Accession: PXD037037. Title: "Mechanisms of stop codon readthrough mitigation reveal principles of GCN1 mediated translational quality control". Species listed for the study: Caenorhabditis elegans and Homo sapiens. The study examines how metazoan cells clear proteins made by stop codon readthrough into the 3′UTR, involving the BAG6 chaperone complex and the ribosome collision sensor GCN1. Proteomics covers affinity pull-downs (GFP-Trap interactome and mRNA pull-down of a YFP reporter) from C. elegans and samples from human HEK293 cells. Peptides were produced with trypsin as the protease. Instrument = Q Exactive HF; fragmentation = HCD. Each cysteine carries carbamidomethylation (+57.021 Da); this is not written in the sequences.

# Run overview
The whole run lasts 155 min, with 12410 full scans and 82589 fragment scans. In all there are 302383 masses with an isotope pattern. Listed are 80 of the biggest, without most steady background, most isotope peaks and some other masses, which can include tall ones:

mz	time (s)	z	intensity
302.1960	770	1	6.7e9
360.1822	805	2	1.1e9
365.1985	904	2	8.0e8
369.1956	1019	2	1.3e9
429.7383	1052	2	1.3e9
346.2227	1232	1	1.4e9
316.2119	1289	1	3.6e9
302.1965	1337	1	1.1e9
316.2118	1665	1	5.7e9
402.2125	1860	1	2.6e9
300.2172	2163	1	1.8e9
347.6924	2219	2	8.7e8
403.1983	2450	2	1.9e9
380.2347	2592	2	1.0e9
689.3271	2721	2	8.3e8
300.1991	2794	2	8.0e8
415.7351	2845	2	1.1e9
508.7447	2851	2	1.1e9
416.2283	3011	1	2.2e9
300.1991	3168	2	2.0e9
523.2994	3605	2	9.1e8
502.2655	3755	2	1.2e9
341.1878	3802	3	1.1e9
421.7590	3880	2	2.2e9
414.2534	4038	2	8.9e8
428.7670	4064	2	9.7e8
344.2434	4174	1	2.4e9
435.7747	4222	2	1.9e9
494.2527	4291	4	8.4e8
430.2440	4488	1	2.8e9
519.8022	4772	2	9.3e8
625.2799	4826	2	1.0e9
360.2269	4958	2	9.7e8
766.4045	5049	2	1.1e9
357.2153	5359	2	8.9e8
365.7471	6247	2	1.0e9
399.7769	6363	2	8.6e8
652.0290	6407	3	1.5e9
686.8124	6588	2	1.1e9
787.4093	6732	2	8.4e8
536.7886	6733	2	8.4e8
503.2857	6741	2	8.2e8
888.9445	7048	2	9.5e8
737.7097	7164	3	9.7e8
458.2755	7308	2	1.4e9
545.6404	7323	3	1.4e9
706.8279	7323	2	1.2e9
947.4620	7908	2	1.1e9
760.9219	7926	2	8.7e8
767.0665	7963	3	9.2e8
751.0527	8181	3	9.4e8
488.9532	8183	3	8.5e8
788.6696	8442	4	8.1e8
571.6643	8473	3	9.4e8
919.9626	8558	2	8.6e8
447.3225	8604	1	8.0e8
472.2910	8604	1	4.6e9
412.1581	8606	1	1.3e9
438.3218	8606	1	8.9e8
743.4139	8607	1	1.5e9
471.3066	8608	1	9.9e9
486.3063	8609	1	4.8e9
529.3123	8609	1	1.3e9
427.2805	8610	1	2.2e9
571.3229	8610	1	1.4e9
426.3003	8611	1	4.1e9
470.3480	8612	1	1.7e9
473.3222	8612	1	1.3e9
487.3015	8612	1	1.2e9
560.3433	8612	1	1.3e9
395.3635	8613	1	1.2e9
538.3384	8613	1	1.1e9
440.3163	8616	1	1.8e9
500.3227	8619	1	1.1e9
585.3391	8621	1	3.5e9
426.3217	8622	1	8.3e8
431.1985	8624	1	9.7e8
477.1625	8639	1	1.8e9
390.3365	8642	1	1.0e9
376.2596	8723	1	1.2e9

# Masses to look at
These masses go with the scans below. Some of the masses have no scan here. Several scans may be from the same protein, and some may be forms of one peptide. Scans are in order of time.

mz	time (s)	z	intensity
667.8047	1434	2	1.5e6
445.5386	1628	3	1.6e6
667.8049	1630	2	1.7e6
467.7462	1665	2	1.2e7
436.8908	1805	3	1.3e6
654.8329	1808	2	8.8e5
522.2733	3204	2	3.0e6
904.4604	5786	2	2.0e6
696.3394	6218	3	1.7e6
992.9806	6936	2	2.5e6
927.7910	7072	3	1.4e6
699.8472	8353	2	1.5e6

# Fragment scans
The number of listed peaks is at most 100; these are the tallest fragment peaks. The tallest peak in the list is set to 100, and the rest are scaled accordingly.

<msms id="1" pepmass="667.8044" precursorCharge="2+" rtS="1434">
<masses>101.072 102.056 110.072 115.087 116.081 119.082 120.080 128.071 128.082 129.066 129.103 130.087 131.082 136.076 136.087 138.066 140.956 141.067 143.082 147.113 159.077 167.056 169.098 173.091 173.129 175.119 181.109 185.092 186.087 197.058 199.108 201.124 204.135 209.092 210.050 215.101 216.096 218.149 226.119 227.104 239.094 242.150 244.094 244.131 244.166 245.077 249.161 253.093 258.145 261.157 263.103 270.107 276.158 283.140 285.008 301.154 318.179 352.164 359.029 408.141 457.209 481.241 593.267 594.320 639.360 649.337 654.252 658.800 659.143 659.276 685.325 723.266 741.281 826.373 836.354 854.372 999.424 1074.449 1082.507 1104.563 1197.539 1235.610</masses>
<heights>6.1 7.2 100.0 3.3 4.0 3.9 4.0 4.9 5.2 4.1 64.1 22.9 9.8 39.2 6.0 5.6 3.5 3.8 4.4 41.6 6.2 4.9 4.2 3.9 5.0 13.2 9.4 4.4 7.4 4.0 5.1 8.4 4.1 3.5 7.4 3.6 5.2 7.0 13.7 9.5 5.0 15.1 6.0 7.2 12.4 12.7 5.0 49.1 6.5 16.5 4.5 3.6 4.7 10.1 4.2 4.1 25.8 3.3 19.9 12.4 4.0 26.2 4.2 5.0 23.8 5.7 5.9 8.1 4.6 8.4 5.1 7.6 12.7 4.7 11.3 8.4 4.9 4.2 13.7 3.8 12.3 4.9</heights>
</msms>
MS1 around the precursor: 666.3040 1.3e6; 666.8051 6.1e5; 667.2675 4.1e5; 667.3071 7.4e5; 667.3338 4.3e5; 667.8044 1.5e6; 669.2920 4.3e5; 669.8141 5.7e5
Peptide: HN[Deamidated]GTGGESIYGNK
P(correct): 99%
From: Peptidyl-prolyl cis-trans isomerase 1 (cyn-1, P52009)
Matched peaks: 110.072 (immonium H), 129.103 (y1-H2O), 253.093 (b2), 147.113 (y1), 136.076 (immonium Y), 481.241 (y4), 318.179 (y3), 130.087 (y1-NH3), 261.157 (y2), 1082.507 (y11), 741.281 (b8), 1197.539 (y12), 836.354 (b9-H2O), 131.082 (int GT-CO), 659.276 (precursor-NH3^2), 854.372 (b9), 201.124 (int SI), 658.800 (precursor-H2O^2), 723.266 (b8-H2O), 244.131 (y2-NH3), 102.056 (immonium E), 159.077 (int GT), 244.094 (int GGE), 654.252 (b7), 216.096 (int GTG), 594.320 (y5), 173.129 (int SI-CO), 999.424 (b10-H2O), 826.373 (a9), 263.103 (b6^2), 1074.449 (b11), 301.154 (y3-NH3), 141.067 (int GT-H2O)

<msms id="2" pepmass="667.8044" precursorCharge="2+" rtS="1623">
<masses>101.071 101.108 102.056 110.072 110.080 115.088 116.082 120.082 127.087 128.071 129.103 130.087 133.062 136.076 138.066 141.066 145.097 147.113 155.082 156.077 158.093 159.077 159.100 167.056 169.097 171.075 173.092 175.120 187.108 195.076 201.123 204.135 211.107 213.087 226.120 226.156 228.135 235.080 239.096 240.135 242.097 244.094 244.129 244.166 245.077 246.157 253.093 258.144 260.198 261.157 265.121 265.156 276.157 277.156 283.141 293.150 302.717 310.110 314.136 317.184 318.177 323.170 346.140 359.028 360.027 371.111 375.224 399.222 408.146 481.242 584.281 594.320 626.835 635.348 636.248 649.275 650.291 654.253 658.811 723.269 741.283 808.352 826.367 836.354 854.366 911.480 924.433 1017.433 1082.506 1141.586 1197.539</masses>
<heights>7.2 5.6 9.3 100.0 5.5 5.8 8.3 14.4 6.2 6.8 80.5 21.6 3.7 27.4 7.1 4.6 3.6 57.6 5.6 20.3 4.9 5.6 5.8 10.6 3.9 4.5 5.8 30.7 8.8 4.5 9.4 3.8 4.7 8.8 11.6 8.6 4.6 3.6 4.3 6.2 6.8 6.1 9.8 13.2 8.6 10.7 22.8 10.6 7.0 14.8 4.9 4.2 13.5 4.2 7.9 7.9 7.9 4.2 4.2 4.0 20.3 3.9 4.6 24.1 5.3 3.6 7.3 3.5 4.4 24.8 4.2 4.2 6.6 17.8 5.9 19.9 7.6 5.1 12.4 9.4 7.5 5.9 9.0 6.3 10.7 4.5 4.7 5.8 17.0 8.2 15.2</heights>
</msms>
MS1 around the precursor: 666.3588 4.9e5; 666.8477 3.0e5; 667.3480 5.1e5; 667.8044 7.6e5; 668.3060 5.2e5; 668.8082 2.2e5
Same precursor as scan 1, but 3 min later. Shared peaks include scan 1's b9, y1, y2, y3, y4, y5, y11 and y12.
Peptide: HN[Deamidated]GTGGESIYGNK
P(correct): 99%
From: Peptidyl-prolyl cis-trans isomerase 1 (cyn-1, P52009)
Matched peaks: 110.072 (immonium H), 129.103 (y1-H2O), 147.113 (y1), 136.076 (immonium Y), 481.242 (y4), 253.093 (b2), 130.087 (y1-NH3), 318.177 (y3), 1082.506 (y11), 1197.539 (y12), 261.157 (y2), 854.366 (b9), 244.129 (y2-NH3), 723.269 (b8-H2O), 102.056 (immonium E), 826.367 (a9), 741.283 (b8), 836.354 (b9-H2O), 244.094 (int GGE), 636.248 (b7-H2O), 1017.433 (b10), 101.108 (immonium K), 654.253 (b7), 924.433 (y9), 310.110 (b3), 594.320 (y5), 235.080 (b2-H2O)

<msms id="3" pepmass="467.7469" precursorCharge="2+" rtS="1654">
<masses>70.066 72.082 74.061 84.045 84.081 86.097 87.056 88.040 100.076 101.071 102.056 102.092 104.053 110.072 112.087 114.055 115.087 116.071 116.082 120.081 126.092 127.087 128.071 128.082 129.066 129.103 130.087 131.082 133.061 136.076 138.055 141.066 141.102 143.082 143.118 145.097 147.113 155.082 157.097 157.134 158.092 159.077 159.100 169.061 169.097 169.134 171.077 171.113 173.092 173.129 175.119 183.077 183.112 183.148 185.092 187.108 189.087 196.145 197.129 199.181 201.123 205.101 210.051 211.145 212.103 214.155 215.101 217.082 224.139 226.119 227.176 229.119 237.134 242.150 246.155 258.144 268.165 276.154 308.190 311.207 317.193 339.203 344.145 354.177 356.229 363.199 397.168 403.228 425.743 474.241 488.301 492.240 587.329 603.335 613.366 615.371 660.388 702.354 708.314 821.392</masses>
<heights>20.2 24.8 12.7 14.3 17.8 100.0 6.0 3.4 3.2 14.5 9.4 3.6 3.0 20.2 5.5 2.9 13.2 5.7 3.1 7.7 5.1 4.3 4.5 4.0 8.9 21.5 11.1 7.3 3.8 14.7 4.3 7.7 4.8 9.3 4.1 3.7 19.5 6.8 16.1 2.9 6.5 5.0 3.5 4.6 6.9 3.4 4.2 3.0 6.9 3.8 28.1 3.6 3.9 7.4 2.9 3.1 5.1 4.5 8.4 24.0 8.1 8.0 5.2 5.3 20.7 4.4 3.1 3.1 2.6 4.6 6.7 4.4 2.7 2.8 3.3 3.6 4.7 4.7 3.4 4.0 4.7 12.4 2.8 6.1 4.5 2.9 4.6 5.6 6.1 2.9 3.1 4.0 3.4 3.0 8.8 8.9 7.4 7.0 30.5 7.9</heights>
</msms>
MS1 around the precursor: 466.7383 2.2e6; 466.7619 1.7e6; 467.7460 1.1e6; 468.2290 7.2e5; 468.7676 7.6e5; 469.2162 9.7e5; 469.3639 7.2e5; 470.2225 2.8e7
Peptide: ILSEETSR
P(correct): 95%
From: Putative syntaxin-3 (syx-3, Q20024)
Matched peaks: 86.097 (immonium L/I), 708.314 (y6), 175.119 (y1), 199.181 (a2), 84.045 (immonium E-H2O), 74.061 (immonium T), 102.056 (immonium E), 821.392 (y7), 227.176 (b2), 158.092 (y1-NH3), 112.087 (immonium R-NH3), 492.240 (y4), 363.199 (y3)

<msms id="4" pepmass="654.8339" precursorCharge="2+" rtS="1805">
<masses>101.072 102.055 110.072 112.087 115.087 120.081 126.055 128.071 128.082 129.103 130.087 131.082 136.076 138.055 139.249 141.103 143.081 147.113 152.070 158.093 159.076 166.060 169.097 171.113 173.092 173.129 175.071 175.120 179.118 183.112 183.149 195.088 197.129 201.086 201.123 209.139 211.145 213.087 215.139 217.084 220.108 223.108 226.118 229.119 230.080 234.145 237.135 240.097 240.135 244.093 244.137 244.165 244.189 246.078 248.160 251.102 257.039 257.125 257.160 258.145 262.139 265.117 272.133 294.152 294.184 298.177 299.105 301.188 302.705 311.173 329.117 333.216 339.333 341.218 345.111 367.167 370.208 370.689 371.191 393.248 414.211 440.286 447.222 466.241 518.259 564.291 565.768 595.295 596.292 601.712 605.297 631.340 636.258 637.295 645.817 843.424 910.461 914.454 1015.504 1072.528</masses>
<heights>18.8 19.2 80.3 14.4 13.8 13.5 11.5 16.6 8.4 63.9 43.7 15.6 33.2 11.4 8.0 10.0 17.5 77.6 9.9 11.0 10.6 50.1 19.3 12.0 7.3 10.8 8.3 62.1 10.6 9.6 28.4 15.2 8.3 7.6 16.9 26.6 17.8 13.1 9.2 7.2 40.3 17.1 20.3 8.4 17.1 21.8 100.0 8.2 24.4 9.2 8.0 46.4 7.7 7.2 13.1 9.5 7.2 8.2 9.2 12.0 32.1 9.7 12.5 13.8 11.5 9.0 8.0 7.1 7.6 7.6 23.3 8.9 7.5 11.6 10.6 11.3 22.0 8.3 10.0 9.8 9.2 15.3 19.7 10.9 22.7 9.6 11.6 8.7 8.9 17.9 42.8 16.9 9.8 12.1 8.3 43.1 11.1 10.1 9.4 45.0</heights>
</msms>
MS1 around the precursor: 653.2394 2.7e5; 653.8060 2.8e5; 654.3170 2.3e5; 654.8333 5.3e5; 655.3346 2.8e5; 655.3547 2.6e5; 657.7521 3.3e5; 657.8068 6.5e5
Peptide: VHGTAPDIAGQDK
P(correct): 99%
From: Probable isocitrate dehydrogenase [NAD] subunit alpha, mitochondrial (idha-1, Q93714)
Matched peaks: 237.135 (b2), 110.072 (immonium H), 147.113 (y1), 129.103 (y1-H2O), 1072.528 (y11), 130.087 (y1-NH3), 843.424 (y8), 605.297 (y12^2), 262.139 (y2), 209.139 (a2), 518.259 (y5), 370.208 (int IAGQ), 447.222 (y4), 101.072 (immonium Q), 631.340 (y6), 294.152 (b3), 466.241 (b5), 914.454 (y9), 1015.504 (y10), 596.292 (y12-H2O^2), 645.817 (precursor-H2O^2), 257.125 (int AGQ)

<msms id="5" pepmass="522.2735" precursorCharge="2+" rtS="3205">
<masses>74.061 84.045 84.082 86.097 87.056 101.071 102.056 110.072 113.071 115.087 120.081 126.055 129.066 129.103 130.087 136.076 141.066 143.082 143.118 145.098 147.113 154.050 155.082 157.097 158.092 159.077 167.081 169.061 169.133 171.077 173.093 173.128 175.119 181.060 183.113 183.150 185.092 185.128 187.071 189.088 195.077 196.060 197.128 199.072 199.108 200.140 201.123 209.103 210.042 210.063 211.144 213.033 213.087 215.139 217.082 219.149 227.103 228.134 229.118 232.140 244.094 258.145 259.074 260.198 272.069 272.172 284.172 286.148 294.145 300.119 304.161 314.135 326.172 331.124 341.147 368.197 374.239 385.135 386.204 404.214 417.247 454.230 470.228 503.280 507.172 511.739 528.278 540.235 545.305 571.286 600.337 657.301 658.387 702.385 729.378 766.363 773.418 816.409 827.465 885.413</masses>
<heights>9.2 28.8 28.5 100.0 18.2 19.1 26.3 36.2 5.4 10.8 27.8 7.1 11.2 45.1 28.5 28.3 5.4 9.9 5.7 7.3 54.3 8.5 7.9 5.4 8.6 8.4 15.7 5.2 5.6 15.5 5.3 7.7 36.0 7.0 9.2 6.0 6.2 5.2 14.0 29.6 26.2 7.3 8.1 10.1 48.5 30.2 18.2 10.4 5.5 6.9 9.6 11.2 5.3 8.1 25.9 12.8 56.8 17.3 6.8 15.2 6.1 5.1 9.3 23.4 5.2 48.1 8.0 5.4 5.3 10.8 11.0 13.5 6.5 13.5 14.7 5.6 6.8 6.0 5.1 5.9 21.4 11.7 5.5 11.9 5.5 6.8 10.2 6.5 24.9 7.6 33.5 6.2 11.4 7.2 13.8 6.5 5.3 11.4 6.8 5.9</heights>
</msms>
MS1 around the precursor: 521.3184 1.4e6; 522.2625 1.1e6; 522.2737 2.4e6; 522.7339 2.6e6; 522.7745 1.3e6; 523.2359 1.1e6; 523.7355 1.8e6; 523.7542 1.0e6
Peptide: SENLPENLK
P(correct): 99%
From: glucuronosyltransferase (ugt-7, O16243)
Matched peaks: 86.097 (immonium L/I), 147.113 (y1), 129.103 (y1-H2O), 600.337 (y5), 189.088 (a2), 84.045 (immonium E-H2O), 130.087 (y1-NH3), 84.082 (immonium K-NH3), 102.056 (immonium E), 217.082 (b2), 260.198 (y2), 87.056 (immonium N), 341.147 (int PEN), 331.124 (b3), 503.280 (y4), 454.230 (int ENLP), 199.072 (b2-H2O), 374.239 (y3), 827.465 (y7)

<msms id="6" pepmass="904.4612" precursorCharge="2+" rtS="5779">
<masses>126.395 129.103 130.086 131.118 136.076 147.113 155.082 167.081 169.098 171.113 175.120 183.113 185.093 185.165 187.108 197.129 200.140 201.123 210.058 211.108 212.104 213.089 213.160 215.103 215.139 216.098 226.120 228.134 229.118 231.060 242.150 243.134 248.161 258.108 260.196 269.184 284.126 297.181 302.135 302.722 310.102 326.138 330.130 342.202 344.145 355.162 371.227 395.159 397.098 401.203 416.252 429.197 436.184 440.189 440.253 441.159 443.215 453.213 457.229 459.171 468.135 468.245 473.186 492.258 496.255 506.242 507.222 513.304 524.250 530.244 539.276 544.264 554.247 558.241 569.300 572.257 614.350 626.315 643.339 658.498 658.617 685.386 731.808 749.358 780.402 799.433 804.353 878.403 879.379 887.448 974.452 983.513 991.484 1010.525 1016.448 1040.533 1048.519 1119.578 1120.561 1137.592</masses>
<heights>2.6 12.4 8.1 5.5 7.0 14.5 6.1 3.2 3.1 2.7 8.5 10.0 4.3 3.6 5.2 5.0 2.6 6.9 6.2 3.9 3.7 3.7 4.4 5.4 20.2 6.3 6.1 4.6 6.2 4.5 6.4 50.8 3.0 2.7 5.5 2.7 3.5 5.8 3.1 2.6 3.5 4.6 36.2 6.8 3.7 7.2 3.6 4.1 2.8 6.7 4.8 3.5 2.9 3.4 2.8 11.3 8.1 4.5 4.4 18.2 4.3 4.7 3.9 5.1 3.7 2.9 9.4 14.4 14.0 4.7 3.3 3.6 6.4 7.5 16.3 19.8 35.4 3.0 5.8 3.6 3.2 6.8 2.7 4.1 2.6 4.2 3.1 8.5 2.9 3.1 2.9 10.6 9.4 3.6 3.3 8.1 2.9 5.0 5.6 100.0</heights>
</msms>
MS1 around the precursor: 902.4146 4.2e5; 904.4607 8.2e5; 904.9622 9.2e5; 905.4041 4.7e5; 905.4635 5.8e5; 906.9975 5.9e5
Peptide: IEVDDVPGPSNAPQEIK
P(correct): 99%
From: Paired amphipathic helix protein sin-3 (sin-3, A5JYW9)
Matched peaks: 1137.592 (y11), 243.134 (b2), 330.130 (int VDD), 614.350 (y5), 215.139 (a2), 572.257 (b5), 459.171 (int EVDD), 569.300 (y11^2), 147.113 (y1), 129.103 (y1-H2O), 983.513 (y9), 130.086 (y1-NH3), 1040.533 (y10), 355.162 (int PQE), 201.123 (int EV-CO), 342.202 (b3), 685.386 (y6), 554.247 (b5-H2O), 229.118 (int EV), 155.082 (int PG), 226.120 (int PQ), 1120.561 (y11-NH3), 260.196 (y2), 215.103 (int VD), 187.108 (int VD-CO), 492.258 (y9^2), 1119.578 (y11-H2O), 197.129 (int VP), 468.245 (int PQEI), 231.060 (int DD), 457.229 (b4), 185.093 (int PS), 799.433 (y7), 211.108 (int EV-H2O), 344.145 (int EVD), 544.264 (a5), 371.227 (y3-H2O), 429.197 (int VDDV), 167.081 (int PS-H2O), 169.098 (int AP), 258.108 (int QE)

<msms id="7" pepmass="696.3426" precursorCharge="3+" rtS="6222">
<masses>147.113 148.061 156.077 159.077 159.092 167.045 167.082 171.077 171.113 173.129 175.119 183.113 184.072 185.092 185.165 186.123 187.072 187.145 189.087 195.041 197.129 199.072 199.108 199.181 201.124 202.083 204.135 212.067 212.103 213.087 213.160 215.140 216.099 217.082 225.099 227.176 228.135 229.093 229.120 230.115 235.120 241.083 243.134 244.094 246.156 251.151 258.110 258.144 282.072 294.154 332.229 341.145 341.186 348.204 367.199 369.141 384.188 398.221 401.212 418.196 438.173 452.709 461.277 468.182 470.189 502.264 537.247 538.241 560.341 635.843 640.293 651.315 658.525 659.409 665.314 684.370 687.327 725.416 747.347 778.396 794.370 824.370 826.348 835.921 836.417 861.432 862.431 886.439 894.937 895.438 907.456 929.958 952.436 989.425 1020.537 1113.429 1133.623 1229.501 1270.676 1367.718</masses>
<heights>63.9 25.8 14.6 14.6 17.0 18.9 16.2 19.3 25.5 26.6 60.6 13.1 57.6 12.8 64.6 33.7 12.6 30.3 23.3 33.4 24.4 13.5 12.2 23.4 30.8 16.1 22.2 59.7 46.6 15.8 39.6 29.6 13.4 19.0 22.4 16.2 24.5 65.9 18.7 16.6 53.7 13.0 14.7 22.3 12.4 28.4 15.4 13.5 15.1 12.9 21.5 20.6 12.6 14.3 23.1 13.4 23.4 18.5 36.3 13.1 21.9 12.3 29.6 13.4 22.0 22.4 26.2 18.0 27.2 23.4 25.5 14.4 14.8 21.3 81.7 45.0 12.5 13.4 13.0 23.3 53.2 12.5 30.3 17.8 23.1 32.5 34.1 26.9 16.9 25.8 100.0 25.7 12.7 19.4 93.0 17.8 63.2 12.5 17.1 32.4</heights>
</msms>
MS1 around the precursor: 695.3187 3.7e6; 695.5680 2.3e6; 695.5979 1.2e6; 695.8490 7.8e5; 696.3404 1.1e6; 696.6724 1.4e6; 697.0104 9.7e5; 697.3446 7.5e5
Peptide: NNSTDTSPHLILEYTPER
P(correct): 99%
From: Paired amphipathic helix protein sin-3 (sin-3, A5JYW9)
Matched peaks: 907.456 (y7), 1020.537 (y8), 665.314 (y5), 229.093 (b2), 1133.623 (y9), 175.119 (y1), 212.067 (b2-NH3), 794.370 (y6), 684.370 (y11^2), 401.212 (y3), 1367.718 (y11), 886.439 (y15^2), 929.958 (y16^2), 384.188 (y3-NH3), 635.843 (y10^2), 778.396 (y13^2), 836.417 (y14^2 isotope), 502.264 (y4), 835.921 (y14^2), 1270.676 (y10), 348.204 (int PHL)

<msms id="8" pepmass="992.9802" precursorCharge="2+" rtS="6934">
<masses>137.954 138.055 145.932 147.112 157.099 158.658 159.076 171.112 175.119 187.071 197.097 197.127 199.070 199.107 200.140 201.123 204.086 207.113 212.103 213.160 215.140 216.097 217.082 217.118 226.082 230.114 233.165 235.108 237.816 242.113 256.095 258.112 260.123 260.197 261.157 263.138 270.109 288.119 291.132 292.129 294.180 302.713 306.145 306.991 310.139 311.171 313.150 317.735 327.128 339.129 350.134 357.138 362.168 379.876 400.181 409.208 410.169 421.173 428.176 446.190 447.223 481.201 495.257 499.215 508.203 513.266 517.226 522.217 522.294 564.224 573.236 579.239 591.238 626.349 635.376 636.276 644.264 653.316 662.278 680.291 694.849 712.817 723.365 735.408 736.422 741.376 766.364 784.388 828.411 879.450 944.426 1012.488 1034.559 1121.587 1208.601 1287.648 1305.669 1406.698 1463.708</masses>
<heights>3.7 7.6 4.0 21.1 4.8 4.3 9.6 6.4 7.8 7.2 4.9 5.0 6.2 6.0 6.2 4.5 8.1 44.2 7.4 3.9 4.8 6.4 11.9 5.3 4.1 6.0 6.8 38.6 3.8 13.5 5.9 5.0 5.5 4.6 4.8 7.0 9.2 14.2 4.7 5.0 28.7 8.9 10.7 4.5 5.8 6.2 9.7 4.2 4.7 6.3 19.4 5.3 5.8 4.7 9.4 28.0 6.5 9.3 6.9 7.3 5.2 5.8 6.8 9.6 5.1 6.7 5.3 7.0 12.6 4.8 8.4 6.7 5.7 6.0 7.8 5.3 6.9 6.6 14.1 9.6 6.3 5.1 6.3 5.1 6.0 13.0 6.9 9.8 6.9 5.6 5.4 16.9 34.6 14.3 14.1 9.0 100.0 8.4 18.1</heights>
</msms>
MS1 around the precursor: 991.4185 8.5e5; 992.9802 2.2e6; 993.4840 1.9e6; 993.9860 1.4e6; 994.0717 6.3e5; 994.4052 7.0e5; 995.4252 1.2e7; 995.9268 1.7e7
Peptide: AYADTGTPSSPSNTLIDFK
P(correct): 99%
From: CUB-like domain-containing protein (CELE_H20E11.1, Q9TYY9)
Matched peaks: 1305.669 (y12), 207.113 (a2), 235.108 (b2), 1034.559 (y9), 294.180 (y2), 409.208 (y3), 147.112 (y1), 350.134 (int YAD), 1121.587 (y10), 288.119 (int ADT), 662.278 (b7-H2O), 1208.601 (y11), 242.113 (int TGT-H2O), 522.294 (y4), 217.082 (int DT), 306.145 (b3), 680.291 (b7), 159.076 (int TG), 400.181 (int PSNT), 421.173 (b4), 270.109 (int ADT-H2O), 1287.648 (y12-H2O), 1406.698 (y13), 635.376 (y5), 187.071 (int AD), 522.217 (b5), 513.266 (int PSNTL), 579.239 (b6), 171.112 (int TP-CO), 216.097 (int NT), 694.849 (y13-H2O^2), 723.365 (y14-H2O^2), 199.070 (int DT-H2O), 199.107 (int TP), 626.349 (int PSNTLI), 736.422 (y6), 260.123 (int TGT), 197.127 (int TL-H2O), 215.140 (int TL)

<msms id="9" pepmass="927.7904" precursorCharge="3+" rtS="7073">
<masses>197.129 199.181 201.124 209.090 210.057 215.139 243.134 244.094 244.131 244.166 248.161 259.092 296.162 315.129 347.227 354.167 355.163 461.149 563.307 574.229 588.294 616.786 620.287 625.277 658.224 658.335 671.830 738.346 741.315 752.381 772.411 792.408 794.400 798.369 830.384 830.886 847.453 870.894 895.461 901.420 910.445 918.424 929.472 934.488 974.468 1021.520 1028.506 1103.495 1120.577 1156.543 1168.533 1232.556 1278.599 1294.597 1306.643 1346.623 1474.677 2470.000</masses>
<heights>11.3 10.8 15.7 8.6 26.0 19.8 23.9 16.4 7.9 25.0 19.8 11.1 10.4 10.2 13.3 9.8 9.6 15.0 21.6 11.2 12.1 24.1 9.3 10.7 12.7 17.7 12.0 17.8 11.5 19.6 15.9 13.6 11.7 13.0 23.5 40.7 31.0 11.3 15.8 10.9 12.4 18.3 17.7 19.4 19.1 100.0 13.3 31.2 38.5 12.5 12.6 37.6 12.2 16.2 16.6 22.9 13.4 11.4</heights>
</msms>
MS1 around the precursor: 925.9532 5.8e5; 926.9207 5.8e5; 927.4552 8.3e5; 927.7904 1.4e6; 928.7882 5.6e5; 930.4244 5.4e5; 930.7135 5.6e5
Peptide: IRNM[Oxidation]QLSDEEIENAVSSGNLSEVTK picked at isotope +2
P(correct): 99%
From: Putative syntaxin-3 (syx-3, Q20024)
Matched peaks: 1021.520 (y10), 830.886 (b14^2 isotope), 1120.577 (y11), 1232.556 (b10), 1103.495 (b9), 847.453 (y8), 616.786 (b10^2), 830.384 (b14^2), 563.307 (y5), 248.161 (y2), 934.488 (y9), 974.468 (b8), 772.411 (b6), 461.149 (int SDEE), 1474.677 (b12), 347.227 (y3), 315.129 (int ENA)

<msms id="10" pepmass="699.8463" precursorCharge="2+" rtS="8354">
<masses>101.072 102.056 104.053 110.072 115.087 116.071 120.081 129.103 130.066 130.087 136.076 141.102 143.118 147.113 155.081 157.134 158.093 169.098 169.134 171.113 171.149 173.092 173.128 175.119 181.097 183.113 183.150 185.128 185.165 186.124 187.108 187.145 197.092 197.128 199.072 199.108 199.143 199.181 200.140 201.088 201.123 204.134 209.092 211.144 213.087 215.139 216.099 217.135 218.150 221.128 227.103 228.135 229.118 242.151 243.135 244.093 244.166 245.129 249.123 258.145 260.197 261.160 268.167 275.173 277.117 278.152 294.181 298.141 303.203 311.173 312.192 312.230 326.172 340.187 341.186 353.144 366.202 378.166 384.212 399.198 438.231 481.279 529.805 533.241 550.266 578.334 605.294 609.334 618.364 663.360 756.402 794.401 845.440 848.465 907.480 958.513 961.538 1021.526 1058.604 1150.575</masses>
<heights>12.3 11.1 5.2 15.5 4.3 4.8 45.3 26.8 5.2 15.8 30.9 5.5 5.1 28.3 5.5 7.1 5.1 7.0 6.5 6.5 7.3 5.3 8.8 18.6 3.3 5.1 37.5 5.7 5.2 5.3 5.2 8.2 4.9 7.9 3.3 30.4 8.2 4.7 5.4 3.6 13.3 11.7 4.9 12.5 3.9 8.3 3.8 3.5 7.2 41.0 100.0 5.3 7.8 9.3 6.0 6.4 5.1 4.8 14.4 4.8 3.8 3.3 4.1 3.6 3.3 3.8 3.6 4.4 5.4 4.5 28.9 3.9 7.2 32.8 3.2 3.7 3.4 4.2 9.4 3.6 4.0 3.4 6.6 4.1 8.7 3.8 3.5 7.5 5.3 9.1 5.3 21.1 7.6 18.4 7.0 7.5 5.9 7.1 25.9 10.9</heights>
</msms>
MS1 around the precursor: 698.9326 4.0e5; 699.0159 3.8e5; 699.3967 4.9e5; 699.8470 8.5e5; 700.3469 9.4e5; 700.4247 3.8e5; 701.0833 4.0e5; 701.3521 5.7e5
Peptide: TFENIMLNFNR
P(correct): 99%
From: Putative syntaxin-3 (syx-3, Q20024)
Matched peaks: 120.081 (immonium F), 221.128 (a2), 794.401 (y6), 175.119 (y1), 249.123 (b2), 102.056 (immonium E), 1150.575 (y9), 663.360 (y5), 550.266 (y4), 1021.526 (y8), 907.480 (y7), 104.053 (immonium M), 158.093 (y1-NH3), 378.166 (b3), 533.241 (y4-NH3), 605.294 (b5)

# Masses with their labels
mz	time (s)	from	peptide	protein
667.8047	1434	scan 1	HN[Deamidated]GTGGESIYGNK	cyn-1
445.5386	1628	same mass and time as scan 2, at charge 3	HN[Deamidated]GTGGESIYGNK	cyn-1
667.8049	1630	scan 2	HN[Deamidated]GTGGESIYGNK	cyn-1
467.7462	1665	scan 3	ILSEETSR	syx-3
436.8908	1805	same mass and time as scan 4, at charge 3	VHGTAPDIAGQDK	idha-1
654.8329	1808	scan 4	VHGTAPDIAGQDK	idha-1
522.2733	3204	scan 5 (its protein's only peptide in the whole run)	SENLPENLK	ugt-7 (rests on one peptide)
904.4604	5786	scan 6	IEVDDVPGPSNAPQEIK	sin-3
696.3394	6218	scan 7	NNSTDTSPHLILEYTPER	sin-3
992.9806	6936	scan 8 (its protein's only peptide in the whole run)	AYADTGTPSSPSNTLIDFK	CUB-like domain-containing protein (Q9TYY9) (rests on one peptide)
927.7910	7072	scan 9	IRNM[Oxidation]QLSDEEIENAVSSGNLSEVTK picked at isotope +2	syx-3
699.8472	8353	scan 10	TFENIMLNFNR	syx-3

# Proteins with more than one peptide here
- Scans 3, 9 and 10: 3 peptides of Putative syntaxin-3 (syx-3, Q20024). These scans cover residues 109-116, 138-148 and 167-191 of its 306 residues.
- Scans 6 and 7: 2 peptides of Paired amphipathic helix protein sin-3 (sin-3, A5JYW9). These scans cover residues 541-557 and 1013-1030 of its 1507 residues.